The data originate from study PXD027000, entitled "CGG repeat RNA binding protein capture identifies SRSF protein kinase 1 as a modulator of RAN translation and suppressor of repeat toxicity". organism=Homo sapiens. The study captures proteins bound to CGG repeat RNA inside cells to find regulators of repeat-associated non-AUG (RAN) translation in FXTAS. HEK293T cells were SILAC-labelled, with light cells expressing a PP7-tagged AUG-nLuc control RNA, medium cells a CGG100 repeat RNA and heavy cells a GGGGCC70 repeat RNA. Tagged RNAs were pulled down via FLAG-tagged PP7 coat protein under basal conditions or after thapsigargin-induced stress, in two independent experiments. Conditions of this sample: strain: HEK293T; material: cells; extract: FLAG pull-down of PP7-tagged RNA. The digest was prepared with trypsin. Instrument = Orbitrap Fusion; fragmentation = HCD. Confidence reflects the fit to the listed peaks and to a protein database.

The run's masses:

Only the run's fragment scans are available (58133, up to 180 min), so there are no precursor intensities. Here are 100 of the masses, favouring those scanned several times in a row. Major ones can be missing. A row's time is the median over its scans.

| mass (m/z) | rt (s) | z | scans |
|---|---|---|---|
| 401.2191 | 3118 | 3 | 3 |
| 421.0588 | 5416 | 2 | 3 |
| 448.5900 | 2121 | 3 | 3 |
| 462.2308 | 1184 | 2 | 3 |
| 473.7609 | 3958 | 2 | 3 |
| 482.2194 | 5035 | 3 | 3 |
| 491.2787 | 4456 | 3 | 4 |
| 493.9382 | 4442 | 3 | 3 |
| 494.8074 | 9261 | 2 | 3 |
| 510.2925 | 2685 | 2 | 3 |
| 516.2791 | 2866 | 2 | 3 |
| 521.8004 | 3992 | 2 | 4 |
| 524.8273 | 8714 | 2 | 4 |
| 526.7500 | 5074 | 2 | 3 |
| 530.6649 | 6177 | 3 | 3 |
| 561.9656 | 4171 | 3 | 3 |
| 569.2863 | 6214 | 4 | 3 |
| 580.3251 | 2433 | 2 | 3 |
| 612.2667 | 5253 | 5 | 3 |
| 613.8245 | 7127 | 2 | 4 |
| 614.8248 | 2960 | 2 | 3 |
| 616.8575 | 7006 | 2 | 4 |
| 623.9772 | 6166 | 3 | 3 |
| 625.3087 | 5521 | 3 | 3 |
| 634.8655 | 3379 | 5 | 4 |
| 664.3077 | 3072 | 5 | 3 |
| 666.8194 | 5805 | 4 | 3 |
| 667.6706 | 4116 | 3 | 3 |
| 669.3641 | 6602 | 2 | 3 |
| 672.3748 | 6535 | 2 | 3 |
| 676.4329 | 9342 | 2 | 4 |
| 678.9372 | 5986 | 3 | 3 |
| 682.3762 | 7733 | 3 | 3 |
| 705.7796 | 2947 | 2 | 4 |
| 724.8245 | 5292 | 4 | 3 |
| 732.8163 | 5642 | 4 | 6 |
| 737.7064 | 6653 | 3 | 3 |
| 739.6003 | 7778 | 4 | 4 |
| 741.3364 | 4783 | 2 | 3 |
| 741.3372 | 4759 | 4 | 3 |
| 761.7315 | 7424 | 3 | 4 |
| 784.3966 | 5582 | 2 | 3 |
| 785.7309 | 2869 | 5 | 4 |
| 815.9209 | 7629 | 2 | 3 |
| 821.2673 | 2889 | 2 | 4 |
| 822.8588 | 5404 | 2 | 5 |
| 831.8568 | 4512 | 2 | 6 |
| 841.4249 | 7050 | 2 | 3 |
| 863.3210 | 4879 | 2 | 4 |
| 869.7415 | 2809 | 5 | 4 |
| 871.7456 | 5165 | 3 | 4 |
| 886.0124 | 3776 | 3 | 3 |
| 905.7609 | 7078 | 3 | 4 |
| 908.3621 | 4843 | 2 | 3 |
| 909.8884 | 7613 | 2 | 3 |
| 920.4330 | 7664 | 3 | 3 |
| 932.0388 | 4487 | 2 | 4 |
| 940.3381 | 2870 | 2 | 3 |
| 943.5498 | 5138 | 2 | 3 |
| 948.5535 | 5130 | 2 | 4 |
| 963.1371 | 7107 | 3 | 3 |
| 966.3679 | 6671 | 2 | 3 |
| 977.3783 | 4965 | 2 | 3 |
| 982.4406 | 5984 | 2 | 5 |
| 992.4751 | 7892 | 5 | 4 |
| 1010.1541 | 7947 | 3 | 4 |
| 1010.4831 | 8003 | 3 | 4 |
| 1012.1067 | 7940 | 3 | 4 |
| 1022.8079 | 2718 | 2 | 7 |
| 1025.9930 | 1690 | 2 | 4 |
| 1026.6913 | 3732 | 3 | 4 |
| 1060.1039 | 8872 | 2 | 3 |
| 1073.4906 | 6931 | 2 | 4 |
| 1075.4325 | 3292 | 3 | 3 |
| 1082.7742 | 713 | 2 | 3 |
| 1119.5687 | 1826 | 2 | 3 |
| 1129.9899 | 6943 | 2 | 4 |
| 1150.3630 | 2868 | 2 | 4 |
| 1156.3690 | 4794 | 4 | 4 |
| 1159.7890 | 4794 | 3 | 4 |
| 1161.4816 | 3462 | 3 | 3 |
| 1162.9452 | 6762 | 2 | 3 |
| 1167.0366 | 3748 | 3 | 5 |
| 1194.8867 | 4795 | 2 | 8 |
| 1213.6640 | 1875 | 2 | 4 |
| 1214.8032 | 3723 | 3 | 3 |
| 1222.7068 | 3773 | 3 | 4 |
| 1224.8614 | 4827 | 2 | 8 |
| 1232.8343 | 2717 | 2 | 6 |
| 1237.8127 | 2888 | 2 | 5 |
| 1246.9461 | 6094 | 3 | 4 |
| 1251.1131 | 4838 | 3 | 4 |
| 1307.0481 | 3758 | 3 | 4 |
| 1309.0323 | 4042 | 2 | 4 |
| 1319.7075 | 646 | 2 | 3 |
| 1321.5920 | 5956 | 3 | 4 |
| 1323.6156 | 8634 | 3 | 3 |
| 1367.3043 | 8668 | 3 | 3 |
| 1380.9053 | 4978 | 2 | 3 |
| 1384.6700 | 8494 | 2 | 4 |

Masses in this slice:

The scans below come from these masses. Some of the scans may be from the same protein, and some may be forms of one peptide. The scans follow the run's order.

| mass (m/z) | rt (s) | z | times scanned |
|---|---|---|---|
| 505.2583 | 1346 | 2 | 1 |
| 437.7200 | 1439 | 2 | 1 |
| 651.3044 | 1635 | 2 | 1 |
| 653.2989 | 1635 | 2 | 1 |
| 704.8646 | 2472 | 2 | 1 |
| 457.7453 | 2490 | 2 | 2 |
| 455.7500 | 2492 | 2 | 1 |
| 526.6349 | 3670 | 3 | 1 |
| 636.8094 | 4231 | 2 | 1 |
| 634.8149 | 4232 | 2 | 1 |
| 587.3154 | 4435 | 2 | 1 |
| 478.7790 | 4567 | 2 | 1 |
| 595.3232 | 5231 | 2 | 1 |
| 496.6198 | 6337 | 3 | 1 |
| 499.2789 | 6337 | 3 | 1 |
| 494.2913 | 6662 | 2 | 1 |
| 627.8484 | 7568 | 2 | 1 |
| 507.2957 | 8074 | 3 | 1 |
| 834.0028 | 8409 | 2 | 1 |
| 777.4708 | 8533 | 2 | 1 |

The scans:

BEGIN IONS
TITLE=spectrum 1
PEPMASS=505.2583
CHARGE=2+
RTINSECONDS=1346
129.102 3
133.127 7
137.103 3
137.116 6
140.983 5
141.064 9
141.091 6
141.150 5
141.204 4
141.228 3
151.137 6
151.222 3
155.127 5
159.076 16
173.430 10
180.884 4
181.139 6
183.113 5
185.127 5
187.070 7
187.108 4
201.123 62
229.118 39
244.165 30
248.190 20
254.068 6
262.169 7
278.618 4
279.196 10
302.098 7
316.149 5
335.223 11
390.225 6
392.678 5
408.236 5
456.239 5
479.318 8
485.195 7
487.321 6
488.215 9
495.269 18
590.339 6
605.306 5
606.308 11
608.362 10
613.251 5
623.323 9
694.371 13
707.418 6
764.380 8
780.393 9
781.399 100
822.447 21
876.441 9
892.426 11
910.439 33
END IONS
Assigned peaks: 151.14 (y1 +K(+4.03)), 279.20 (y2 +Q), 408.24 (y3 +E), 495.27 (y4 +S), 623.32 (y5 +Q), 694.37 (y6 +A), 781.40 (y7 +S), 910.44 (y8 +E), 229.12 (b2 +VE), 316.15 (b3 +S), 133.13 (y1-H2O), 262.17 (y2-NH3), 390.23 (y3-H2O), 606.31 (y5-NH3), 764.38 (y7-NH3), 892.43 (y8-H2O), 201.12 (a2), 141.06 (SA-H2O internal), 159.08 (SA internal)
Match: VESAQSEQK(+4.03) (confidence 99%)
From: Nuclear cap-binding protein subunit 1 (NCBP1, Q09161)

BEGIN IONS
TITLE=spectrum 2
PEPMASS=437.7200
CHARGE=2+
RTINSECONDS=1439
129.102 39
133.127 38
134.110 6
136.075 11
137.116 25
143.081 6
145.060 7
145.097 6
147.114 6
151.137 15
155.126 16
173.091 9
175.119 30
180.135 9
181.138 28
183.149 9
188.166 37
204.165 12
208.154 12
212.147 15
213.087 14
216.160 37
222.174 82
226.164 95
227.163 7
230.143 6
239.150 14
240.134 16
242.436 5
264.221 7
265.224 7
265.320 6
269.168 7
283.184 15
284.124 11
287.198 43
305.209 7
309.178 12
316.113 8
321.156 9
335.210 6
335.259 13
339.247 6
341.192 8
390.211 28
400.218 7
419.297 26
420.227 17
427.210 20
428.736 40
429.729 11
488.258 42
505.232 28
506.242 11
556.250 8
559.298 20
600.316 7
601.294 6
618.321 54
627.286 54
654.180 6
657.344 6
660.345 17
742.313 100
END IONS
Assigned peaks: 181.14 (y1 +R(+6.02)), 427.21 (y3 +MD), 556.25 (y4 +E), 627.29 (y5 +A), 742.31 (y6 +D), 230.14 (b2-H2O)
Match: K(+4.03)DAEMDR(+6.02) (confidence 99%)
From: Nuclear cap-binding protein subunit 1 (NCBP1, Q09161)

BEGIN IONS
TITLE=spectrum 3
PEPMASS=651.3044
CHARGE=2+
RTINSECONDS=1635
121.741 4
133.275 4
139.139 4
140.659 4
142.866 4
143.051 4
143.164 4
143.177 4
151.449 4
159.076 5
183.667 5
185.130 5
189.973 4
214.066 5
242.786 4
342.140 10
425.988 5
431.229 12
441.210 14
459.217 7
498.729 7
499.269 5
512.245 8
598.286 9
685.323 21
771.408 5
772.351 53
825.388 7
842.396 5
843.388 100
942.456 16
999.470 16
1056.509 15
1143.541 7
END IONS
Assigned peaks: 598.29 (y5), 685.32 (y6 +S), 772.35 (y7 +S), 843.39 (y8 +A), 942.46 (y9 +V), 999.47 (y10 +G), 1056.51 (y11 +G), 1143.54 (y12 +S), 159.08 (b2 +TG), 459.22 (b6), 825.39 (y8-H2O), 342.14 (b5-H2O), 441.21 (b6-H2O), 512.25 (b7-H2O)
Match: TGSGGVASSSESNR(+6.02) (confidence 99%)
From: Splicing factor 3A subunit 2 (SF3A2, Q15428)

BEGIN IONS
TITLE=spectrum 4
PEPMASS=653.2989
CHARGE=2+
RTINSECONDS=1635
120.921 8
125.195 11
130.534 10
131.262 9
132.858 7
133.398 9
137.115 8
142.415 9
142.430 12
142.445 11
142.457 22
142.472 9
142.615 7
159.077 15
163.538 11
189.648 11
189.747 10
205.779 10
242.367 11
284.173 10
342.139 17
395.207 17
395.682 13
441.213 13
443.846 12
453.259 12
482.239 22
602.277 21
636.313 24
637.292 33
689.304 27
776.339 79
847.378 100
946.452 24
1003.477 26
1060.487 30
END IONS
Against scan 3, the neutral mass is about 3.99 Da heavier. Recurring here: scan 3's b2. Moved by the same mass: scan 3's y5 to 602.28, y6 to 689.30, y7 to 776.34, y8 to 847.38, y9 to 946.45.
Assigned peaks: 602.28 (y5), 689.30 (y6 +S), 776.34 (y7 +S), 847.38 (y8 +A), 946.45 (y9 +V), 1003.48 (y10 +G), 1060.49 (y11 +G), 159.08 (b2 +TG), 342.14 (b5-H2O), 441.21 (b6-H2O)
Match: TGSGGVASSSESNR(+10.01) (confidence 99%)
From: Splicing factor 3A subunit 2 (SF3A2, Q15428)

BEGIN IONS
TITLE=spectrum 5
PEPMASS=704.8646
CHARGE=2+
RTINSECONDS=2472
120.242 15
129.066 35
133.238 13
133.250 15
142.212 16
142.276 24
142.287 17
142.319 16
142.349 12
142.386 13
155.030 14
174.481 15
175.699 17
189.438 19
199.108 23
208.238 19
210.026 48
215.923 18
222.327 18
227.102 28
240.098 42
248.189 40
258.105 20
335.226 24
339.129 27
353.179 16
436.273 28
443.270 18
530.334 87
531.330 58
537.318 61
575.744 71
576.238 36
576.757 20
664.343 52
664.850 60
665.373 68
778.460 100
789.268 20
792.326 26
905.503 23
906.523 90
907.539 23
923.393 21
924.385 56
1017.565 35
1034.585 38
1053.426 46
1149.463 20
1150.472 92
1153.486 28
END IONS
Assigned peaks: 248.19 (y2 +PK(+4.03)), 335.23 (y3 +S), 436.27 (y4 +T), 537.32 (y5 +T), 665.37 (y6 +Q), 778.46 (y7 +L), 906.52 (y8 +Q), 1034.59 (y9 +Q), 1017.57 (y9-NH3)
Match: EGSTQQLQTTSPK(+4.03) (confidence 99%)
From: RNA-binding protein 26 (RBM26, Q5T8P6)

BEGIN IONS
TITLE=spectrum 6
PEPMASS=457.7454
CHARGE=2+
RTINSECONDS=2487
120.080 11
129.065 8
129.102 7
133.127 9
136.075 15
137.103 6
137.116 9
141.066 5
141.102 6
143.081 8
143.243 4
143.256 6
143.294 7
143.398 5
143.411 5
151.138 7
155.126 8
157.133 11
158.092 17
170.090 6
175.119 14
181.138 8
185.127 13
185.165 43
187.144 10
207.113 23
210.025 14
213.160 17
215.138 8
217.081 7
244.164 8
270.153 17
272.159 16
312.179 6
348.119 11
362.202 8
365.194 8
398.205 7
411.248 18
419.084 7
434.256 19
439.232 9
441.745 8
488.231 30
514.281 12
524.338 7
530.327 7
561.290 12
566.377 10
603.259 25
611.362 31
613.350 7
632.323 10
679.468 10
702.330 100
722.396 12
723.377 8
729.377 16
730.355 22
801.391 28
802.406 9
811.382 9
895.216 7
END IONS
Assigned peaks: 185.13 (y1 +R(+10.01)), 272.16 (y2 +S), 488.23 (y4 +SE), 603.26 (y5 +D), 702.33 (y6 +V), 801.39 (y7 +V), 213.16 (b2 +IV), 514.28 (b5 +VDS), 730.36 (b7 +ES), 185.17 (a2)
Match: IVVDSESR(+10.01) (confidence 99%)
From: RNA-binding protein 26 (RBM26, Q5T8P6)

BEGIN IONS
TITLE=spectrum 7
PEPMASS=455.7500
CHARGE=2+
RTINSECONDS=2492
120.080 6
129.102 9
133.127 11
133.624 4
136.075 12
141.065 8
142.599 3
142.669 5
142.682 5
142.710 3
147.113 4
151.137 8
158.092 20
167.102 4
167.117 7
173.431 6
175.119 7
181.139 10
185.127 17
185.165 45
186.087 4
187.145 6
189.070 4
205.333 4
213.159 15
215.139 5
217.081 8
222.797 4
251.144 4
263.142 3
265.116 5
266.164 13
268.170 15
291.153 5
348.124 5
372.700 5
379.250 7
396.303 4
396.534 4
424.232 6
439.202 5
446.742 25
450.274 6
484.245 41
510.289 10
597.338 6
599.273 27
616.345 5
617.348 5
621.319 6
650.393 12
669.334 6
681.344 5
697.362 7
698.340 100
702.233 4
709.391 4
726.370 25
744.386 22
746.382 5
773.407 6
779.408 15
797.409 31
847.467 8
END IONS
Compared with scan 6, the neutral mass is about 3.99 Da lighter. Recurring here: scan 6's b2. Shifted by that mass: scan 6's y1 to 181.14, y2 to 268.17, y4 to 484.25, y5 to 599.27, y6 to 698.34.
Assigned peaks: 181.14 (y1 +R(+6.02)), 268.17 (y2 +S), 484.25 (y4 +SE), 599.27 (y5 +D), 698.34 (y6 +V), 797.41 (y7 +V), 213.16 (b2 +IV), 251.14 (y2-NH3), 185.17 (a2), 446.74 (precursor-H2O++), 217.08 (SE internal)
Match: IVVDSESR(+6.02) (confidence 99%)
From: RNA-binding protein 26 (RBM26, Q5T8P6)

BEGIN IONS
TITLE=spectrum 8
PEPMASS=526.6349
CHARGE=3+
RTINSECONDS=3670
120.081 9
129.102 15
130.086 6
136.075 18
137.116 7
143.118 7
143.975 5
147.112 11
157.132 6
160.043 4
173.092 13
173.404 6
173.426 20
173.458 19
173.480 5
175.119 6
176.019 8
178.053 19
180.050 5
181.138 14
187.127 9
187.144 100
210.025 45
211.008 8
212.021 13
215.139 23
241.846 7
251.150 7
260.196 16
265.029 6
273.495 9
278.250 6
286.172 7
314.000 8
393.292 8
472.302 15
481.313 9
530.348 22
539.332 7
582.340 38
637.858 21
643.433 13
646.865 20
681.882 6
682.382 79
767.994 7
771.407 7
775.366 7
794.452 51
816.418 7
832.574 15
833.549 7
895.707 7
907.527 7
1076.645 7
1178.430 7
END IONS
Assigned peaks: 181.14 (y1 +R(+6.02)), 393.29 (y3 +VL), 530.35 (y4 +H), 643.43 (y5 +L), 832.57 (y7 +GK(+4.03)), 481.31 (y8++ +E), 1076.65 (y9 +D), 582.34 (y10++ +S), 646.87 (y11++ +E), 682.38 (y12++ +A), 215.14 (b2 +TL), 286.17 (b3 +A), 472.30 (y8-H2O++), 637.86 (y11-H2O++), 187.14 (a2), 251.15 (LH internal)
Match: TLAESDEGK(+4.03)LHVLR(+6.02) (confidence 99%)
From: Nuclear cap-binding protein subunit 1 (NCBP1, Q09161)

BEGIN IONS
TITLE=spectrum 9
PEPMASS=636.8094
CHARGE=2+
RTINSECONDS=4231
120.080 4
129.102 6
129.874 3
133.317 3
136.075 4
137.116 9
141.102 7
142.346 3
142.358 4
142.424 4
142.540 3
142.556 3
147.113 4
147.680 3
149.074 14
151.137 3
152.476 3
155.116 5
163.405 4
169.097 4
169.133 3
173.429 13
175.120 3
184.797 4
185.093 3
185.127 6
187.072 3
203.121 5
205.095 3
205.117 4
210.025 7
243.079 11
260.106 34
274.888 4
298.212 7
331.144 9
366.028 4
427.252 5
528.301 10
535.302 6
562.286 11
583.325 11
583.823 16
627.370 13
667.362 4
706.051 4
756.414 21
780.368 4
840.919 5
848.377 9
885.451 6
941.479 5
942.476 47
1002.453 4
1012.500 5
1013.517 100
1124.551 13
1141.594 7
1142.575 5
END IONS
Assigned peaks: 185.13 (y1 +R(+10.01)), 298.21 (y2 +L), 427.25 (y3 +E), 528.30 (y4 +T), 627.37 (y5 +V), 756.41 (y6 +E), 885.45 (y7 +E), 942.48 (y8 +G), 1013.52 (y9 +A), 260.11 (b2 +MQ), 331.14 (b3 +A), 1124.55 (y10-NH3), 562.29 (y10-H2O++), 243.08 (b2-NH3), 187.07 (GE internal)
Match: MQAGEEVTELR(+10.01) (confidence 99%)
From: RNA-binding protein 26 (RBM26, Q5T8P6)

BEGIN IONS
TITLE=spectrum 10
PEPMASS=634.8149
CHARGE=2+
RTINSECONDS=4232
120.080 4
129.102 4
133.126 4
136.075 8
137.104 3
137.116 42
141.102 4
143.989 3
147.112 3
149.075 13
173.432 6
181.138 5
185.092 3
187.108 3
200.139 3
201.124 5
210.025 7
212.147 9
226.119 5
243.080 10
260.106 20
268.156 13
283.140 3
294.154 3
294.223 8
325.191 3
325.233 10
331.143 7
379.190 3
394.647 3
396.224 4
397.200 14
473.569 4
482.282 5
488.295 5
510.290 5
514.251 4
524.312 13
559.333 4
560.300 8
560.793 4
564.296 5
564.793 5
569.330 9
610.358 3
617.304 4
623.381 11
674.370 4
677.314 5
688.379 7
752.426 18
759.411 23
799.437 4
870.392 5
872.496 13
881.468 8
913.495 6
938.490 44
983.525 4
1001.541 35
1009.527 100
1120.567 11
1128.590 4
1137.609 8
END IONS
Against scan 9, the neutral mass is about 3.99 Da lighter. Recurring here: that scan's b2 and b3. Shifted by that mass: that scan's y1 to 181.14, y2 to 294.22, y4 to 524.31, y5 to 623.38, y6 to 752.43.
Assigned peaks: 181.14 (y1 +R(+6.02)), 294.22 (y2 +L), 524.31 (y4 +TE), 623.38 (y5 +V), 752.43 (y6 +E), 881.47 (y7 +E), 938.49 (y8 +G), 1009.53 (y9 +A), 260.11 (b2 +MQ), 331.14 (b3 +A), 1120.57 (y10-NH3), 243.08 (b2-NH3), 201.12 (VT internal)
Match: MQAGEEVTELR(+6.02) (confidence 99%)
From: RNA-binding protein 26 (RBM26, Q5T8P6)

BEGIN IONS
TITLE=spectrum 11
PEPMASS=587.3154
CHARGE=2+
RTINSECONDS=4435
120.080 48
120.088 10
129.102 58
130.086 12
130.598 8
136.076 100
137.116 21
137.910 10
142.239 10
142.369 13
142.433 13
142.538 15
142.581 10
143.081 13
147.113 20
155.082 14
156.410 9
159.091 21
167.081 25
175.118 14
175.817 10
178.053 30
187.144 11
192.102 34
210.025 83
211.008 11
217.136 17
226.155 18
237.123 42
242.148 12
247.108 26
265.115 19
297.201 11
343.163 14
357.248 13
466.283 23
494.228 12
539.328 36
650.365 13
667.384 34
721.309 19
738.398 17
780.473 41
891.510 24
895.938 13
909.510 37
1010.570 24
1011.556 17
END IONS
Assigned peaks: 297.20 (y3 +AAK(+8.01)), 539.33 (y5 +LE), 667.38 (y6 +Q), 780.47 (y7 +L), 909.51 (y8 +E), 1010.57 (y9 +T), 265.12 (b2 +YT), 137.12 (y1-H2O), 650.37 (y6-NH3), 891.51 (y8-H2O), 247.11 (b2-H2O), 237.12 (a2), 136.08 (immonium Y)
Match: YTELQLEAAK(+8.01) (confidence 99%)
From: RNA-binding protein 26 (RBM26, Q5T8P6)

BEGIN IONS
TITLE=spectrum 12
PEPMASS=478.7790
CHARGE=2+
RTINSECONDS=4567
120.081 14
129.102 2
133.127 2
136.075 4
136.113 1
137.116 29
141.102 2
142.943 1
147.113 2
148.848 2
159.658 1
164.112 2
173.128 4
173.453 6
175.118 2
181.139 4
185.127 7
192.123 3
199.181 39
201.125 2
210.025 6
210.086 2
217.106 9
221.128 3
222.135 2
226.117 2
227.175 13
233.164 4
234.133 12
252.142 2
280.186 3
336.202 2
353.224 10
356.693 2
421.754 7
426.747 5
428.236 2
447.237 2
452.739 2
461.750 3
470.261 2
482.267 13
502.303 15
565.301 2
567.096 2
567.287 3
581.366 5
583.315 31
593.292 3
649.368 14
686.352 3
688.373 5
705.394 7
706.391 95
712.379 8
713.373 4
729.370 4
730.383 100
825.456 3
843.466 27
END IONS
Assigned peaks: 181.14 (y1 +R(+6.02)), 353.22 (y3 +AT), 482.27 (y4 +E), 583.32 (y5 +T), 730.38 (y6 +F), 843.47 (y7 +L), 227.18 (b2 +IL), 164.11 (y1-NH3), 565.30 (y5-H2O), 712.38 (y6-H2O), 356.69 (y6-H2O++), 825.46 (y7-H2O), 199.18 (a2), 470.26 (precursor-NH3++), 120.08 (immonium F)
Match: ILFTEATR(+6.02) (confidence 99%)
From: 26S proteasome non-ATPase regulatory subunit 8 (PSMD8, P48556)

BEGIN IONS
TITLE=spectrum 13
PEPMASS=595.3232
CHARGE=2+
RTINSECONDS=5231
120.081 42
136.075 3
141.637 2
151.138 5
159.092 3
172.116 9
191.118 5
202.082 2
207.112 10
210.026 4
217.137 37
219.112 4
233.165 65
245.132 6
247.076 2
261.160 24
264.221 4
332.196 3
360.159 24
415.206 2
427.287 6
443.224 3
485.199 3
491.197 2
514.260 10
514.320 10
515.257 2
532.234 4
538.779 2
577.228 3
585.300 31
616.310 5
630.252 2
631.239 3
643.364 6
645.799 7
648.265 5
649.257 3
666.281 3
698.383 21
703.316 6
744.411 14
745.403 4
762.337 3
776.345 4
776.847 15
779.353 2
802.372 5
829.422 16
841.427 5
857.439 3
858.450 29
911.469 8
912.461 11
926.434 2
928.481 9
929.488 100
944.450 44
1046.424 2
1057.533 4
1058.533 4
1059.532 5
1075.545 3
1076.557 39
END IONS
Assigned peaks: 151.14 (y1 +K(+4.03)), 264.22 (y2 +L), 427.29 (y3 +Y), 514.32 (y4 +S), 643.36 (y5 +E), 744.41 (y6 +T), 858.45 (y7 +N), 929.49 (y8 +A), 1076.56 (y9 +F), 538.78 (y9++), 261.16 (b2 +IF), 332.20 (b3 +A), 926.43 (b8), 841.43 (y7-NH3), 911.47 (y8-H2O), 912.46 (y8-NH3), 1058.53 (y9-H2O), 1059.53 (y9-NH3), 233.17 (a2), 191.12 (FA-CO internal), 219.11 (FA internal), 120.08 (immonium F), 136.08 (immonium Y)
Match: IFANTESYLK(+4.03) (confidence 99%)
From: Nuclear cap-binding protein subunit 1 (NCBP1, Q09161)

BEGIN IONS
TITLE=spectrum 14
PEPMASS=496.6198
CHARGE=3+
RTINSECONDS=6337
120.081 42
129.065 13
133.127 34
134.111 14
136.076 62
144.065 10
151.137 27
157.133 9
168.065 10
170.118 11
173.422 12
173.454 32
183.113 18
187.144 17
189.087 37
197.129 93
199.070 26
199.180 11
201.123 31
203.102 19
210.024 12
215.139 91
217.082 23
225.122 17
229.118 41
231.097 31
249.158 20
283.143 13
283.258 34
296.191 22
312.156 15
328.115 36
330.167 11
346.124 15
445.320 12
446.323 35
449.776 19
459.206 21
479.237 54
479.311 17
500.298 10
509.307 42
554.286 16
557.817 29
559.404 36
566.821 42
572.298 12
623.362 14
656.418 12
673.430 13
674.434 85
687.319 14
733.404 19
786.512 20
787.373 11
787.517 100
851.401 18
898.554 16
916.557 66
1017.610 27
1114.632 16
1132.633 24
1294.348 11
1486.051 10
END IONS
Assigned peaks: 151.14 (y1 +K(+4.03)), 283.26 (y2 +K(+4.03)), 446.32 (y3 +Y), 559.40 (y4 +L), 674.43 (y5 +D), 787.52 (y6 +L), 916.56 (y7 +E), 1017.61 (y8 +T), 509.31 (y8++), 1132.63 (y9 +D), 566.82 (y9++), 623.36 (y10++ +L), 572.30 (b5), 133.13 (y1-H2O), 134.11 (y1-NH3), 656.42 (y5-H2O), 898.55 (y7-H2O), 449.78 (y7-H2O++), 500.30 (y8-H2O++), 1114.63 (y9-H2O), 557.82 (y9-H2O++), 225.12 (b2-H2O), 554.29 (b5-H2O), 215.14 (a2), 189.09 (DT-CO internal), 199.07 (DT-H2O internal), 201.12 (LD-CO internal), 203.10 (TE-CO internal), 217.08 (DT internal), 229.12 (LD internal), 231.10 (TE internal), 296.19 (YK(+4.03) internal), 312.16 (LDT-H2O internal), 328.12 (DTE-H2O internal), 330.17 (LDT internal), 346.12 (DTE internal), 459.21 (LDTE internal), 136.08 (immonium Y)
Match: ELLDTELDLYK(+4.03)K(+4.03) (confidence 99%)
From: RNA-binding protein 26 (RBM26, Q5T8P6)

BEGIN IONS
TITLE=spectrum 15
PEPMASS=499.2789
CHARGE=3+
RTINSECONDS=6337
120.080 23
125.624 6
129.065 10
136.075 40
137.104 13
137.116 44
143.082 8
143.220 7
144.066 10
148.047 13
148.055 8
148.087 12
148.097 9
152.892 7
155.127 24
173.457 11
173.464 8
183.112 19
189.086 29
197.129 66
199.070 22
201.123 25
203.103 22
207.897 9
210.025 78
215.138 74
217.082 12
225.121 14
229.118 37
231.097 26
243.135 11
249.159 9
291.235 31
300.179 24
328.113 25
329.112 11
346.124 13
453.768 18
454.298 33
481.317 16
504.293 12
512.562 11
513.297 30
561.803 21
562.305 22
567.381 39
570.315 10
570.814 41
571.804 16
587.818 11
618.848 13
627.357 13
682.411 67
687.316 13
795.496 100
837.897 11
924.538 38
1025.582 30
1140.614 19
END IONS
Compared with scan 14, the neutral mass is about 7.98 Da heavier. Moved by the same mass: scan 14's y2 to 291.24, y3 to 454.30, y4 to 567.38, y5 to 682.41, y6 to 795.50.
Assigned peaks: 155.13 (y1 +K(+8.01)), 291.24 (y2 +K(+8.01)), 454.30 (y3 +Y), 567.38 (y4 +L), 682.41 (y5 +D), 795.50 (y6 +L), 924.54 (y7 +E), 1025.58 (y8 +T), 513.30 (y8++), 1140.61 (y9 +D), 570.81 (y9++), 627.36 (y10++ +L), 243.14 (b2 +EL), 137.12 (y1-H2O), 453.77 (y7-H2O++), 504.29 (y8-H2O++), 561.80 (y9-H2O++), 562.31 (y9-NH3++), 618.85 (y10-NH3++), 225.12 (b2-H2O), 215.14 (a2), 189.09 (DT-CO internal), 199.07 (DT-H2O internal), 201.12 (LD-CO internal), 203.10 (TE-CO internal), 217.08 (DT internal), 229.12 (LD internal), 231.10 (TE internal), 300.18 (YK(+8.01) internal), 328.11 (DTE-H2O internal), 346.12 (DTE internal), 136.08 (immonium Y)
Match: ELLDTELDLYK(+8.01)K(+8.01) (confidence 99%)
From: RNA-binding protein 26 (RBM26, Q5T8P6)

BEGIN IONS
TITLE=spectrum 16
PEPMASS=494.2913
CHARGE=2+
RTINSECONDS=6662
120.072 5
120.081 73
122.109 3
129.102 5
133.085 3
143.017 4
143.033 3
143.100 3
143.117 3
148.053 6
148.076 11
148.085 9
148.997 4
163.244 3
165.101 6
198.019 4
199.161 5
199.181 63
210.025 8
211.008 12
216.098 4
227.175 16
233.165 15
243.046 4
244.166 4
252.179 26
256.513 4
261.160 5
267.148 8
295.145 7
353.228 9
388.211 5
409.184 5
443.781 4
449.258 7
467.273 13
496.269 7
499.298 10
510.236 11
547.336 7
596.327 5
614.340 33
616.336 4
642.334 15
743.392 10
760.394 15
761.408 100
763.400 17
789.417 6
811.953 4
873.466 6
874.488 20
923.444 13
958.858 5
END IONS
Assigned peaks: 252.18 (y2 +PK(+8.01)), 353.23 (y3 +T), 467.27 (y4 +N), 614.34 (y5 +F), 761.41 (y6 +F), 874.49 (y7 +L), 227.18 (b2 +IL), 449.26 (y4-H2O), 596.33 (y5-H2O), 743.39 (y6-H2O), 199.18 (a2), 216.10 (NT internal), 233.17 (LF-CO internal), 261.16 (LF internal), 267.15 (FF-CO internal), 295.15 (FF internal), 510.24 (FFNT internal), 120.08 (immonium F)
Match: ILFFNTPK(+8.01) (confidence 99%)
From: 26S proteasome non-ATPase regulatory subunit 8 (PSMD8, P48556)

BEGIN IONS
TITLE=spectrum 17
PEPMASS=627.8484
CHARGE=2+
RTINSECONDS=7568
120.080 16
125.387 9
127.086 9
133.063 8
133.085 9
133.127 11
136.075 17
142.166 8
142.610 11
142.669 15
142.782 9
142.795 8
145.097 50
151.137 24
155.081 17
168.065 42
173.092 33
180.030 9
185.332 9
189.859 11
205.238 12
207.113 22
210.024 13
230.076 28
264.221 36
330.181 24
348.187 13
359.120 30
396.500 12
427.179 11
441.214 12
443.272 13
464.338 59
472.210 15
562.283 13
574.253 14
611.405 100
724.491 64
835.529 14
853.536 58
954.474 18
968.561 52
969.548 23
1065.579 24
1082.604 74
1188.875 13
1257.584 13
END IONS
Assigned peaks: 151.14 (y1 +K(+4.03)), 264.22 (y2 +L), 464.34 (y4 +SI), 611.41 (y5 +F), 724.49 (y6 +I), 853.54 (y7 +E), 968.56 (y8 +D), 1082.60 (y9 +N), 173.09 (b2 +AT), 133.13 (y1-H2O), 835.53 (y7-H2O), 1065.58 (y9-NH3), 155.08 (b2-H2O), 145.10 (a2), 230.08 (ND internal), 359.12 (NDE internal), 120.08 (immonium F)
Match: ATNDEIFSILK(+4.03) (confidence 99%)
From: Nuclear cap-binding protein subunit 1 (NCBP1, Q09161)

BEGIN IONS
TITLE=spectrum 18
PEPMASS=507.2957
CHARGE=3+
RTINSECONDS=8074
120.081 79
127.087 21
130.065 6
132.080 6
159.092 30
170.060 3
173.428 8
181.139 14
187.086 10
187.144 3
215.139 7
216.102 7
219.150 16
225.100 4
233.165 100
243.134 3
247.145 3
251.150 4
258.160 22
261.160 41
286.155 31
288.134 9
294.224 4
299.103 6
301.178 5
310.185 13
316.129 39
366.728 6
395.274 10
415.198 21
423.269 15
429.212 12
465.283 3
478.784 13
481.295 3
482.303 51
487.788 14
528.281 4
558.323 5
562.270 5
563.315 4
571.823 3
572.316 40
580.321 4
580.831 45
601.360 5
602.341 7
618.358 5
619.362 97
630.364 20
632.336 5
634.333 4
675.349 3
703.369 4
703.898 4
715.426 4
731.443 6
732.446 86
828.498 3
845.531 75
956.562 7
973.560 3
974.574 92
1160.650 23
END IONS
Assigned peaks: 181.14 (y1 +R(+6.02)), 294.22 (y2 +I), 395.27 (y3 +T), 482.30 (y4 +S), 619.36 (y5 +H), 310.19 (y5++), 732.45 (y6 +L), 366.73 (y6++), 845.53 (y7 +I), 423.27 (y7++), 974.57 (y8 +E), 487.79 (y8++), 1160.65 (y9 +W), 580.83 (y9++), 630.36 (y10++ +V), 703.90 (y11++ +F), 261.16 (b2 +LF), 675.35 (b5 +VWE), 602.34 (y5-NH3), 301.18 (y5-H2O++), 715.43 (y6-NH3), 828.50 (y7-NH3), 956.56 (y8-H2O), 478.78 (y8-H2O++), 571.82 (y9-H2O++), 572.32 (y9-NH3++), 233.17 (a2), 187.14 (TI-CO internal), 215.14 (TI internal), 219.15 (FV-CO internal), 225.10 (HS internal), 243.13 (EI internal), 247.15 (FV internal), 251.15 (LH internal), 258.16 (VW-CO internal), 286.16 (VW internal), 288.13 (WE-CO internal), 316.13 (WE internal), 415.20 (VWE internal), 429.21 (WEI internal), 528.28 (VWEI internal), 562.27 (FVWE internal), 120.08 (immonium F), 159.09 (immonium W)
Match: LFVWEILHSTIR(+6.02) (confidence 99%)
From: Nuclear cap-binding protein subunit 1 (NCBP1, Q09161)

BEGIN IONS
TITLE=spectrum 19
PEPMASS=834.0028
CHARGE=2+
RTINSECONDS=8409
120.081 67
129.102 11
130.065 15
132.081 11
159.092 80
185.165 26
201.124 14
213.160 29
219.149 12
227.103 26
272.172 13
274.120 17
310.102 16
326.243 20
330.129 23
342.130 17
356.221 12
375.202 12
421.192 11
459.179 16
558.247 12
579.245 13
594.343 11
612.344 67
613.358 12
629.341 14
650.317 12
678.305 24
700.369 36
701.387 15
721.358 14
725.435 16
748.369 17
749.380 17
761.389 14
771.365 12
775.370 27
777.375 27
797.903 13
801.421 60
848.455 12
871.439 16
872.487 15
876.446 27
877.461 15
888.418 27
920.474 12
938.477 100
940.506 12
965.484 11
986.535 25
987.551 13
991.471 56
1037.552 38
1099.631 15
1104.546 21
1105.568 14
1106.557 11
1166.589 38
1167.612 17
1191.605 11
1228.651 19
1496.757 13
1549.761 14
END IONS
Assigned peaks: 612.34 (y6), 725.44 (y7 +L), 872.49 (y8 +F), 986.54 (y9 +N), 1099.63 (y10 +L), 1228.65 (y11 +E), 213.16 (b2 +LV), 326.24 (b3 +L), 594.34 (y6-H2O), 185.17 (a2), 375.20 (LNF internal), 120.08 (immonium F)
Match: LVLLELNFLPTTGTK(+8.01) (confidence 90%)
From: 26S proteasome non-ATPase regulatory subunit 8 (PSMD8, P48556)

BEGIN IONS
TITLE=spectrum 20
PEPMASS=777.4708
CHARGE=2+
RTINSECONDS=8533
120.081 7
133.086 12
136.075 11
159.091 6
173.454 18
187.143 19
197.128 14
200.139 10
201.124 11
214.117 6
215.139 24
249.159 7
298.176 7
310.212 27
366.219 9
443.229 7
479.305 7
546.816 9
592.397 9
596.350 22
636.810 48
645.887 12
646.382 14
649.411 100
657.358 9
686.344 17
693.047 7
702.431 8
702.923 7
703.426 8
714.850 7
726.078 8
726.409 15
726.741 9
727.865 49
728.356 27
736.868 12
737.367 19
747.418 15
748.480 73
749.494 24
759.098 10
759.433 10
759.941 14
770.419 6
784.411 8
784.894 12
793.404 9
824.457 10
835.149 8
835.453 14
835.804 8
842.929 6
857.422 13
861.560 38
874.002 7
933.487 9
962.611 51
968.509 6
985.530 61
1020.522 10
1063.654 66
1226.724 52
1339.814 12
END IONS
Assigned peaks: 366.22 (y3 +NAR(+6.02)), 479.31 (y4 +L), 592.40 (y5 +L), 649.41 (y6 +G), 748.48 (y7 +V), 861.56 (y8 +L), 962.61 (y9 +T), 1063.65 (y10 +T), 1226.72 (y11 +Y), 1339.81 (y12 +I), 215.14 (b2 +LT), 197.13 (b2-H2O), 310.21 (b3-H2O), 187.14 (a2), 136.08 (immonium Y)
Match: LTIYTTLVGLLNAR(+6.02) (confidence 99%)
From: Nuclear cap-binding protein subunit 1 (NCBP1, Q09161)

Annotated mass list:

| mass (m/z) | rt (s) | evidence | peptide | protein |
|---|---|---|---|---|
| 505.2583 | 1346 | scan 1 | VESAQSEQK(+4.03) | NCBP1 |
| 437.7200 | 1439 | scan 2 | K(+4.03)DAEMDR(+6.02) | NCBP1 |
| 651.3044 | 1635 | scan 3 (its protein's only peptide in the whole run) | TGSGGVASSSESNR(+6.02) | SF3A2 (rests on one peptide) |
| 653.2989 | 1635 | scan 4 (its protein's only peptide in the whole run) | TGSGGVASSSESNR(+10.01) | SF3A2 (rests on one peptide) |
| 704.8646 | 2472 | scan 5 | EGSTQQLQTTSPK(+4.03) | RBM26 |
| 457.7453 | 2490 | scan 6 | IVVDSESR(+10.01) | RBM26 |
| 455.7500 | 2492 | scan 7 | IVVDSESR(+6.02) | RBM26 |
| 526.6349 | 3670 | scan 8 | TLAESDEGK(+4.03)LHVLR(+6.02) | NCBP1 |
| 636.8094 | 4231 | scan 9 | MQAGEEVTELR(+10.01) | RBM26 |
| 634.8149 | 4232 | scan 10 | MQAGEEVTELR(+6.02) | RBM26 |
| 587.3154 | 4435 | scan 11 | YTELQLEAAK(+8.01) | RBM26 |
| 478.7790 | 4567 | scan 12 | ILFTEATR(+6.02) | PSMD8 |
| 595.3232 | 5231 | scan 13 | IFANTESYLK(+4.03) | NCBP1 |
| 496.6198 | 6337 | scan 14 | ELLDTELDLYK(+4.03)K(+4.03) | RBM26 |
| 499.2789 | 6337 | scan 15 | ELLDTELDLYK(+8.01)K(+8.01) | RBM26 |
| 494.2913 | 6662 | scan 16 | ILFFNTPK(+8.01) | PSMD8 |
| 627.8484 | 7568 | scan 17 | ATNDEIFSILK(+4.03) | NCBP1 |
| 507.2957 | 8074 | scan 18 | LFVWEILHSTIR(+6.02) | NCBP1 |
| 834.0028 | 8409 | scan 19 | LVLLELNFLPTTGTK(+8.01) | PSMD8 |
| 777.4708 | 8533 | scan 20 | LTIYTTLVGLLNAR(+6.02) | NCBP1 |

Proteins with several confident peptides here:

- Scans 1, 2, 8, 13, 17, 18 and 20: 7 peptides of Nuclear cap-binding protein subunit 1 (NCBP1, Q09161). These scans cover residues 83-96, 188-204, 512-522, 575-588, 635-646 and 699-707 of its 790 residues.
- Scans 5, 6, 7, 9, 10, 11, 14 and 15: 5 peptides of RNA-binding protein 26 (RBM26, Q5T8P6). These scans cover residues 483-490, 606-618, 813-835 and 838-847 of its 1007 residues.
- Scans 12, 16 and 19: 3 peptides of 26S proteasome non-ATPase regulatory subunit 8 (PSMD8, P48556). These scans cover residues 121-135 and 282-297 of its 350 residues.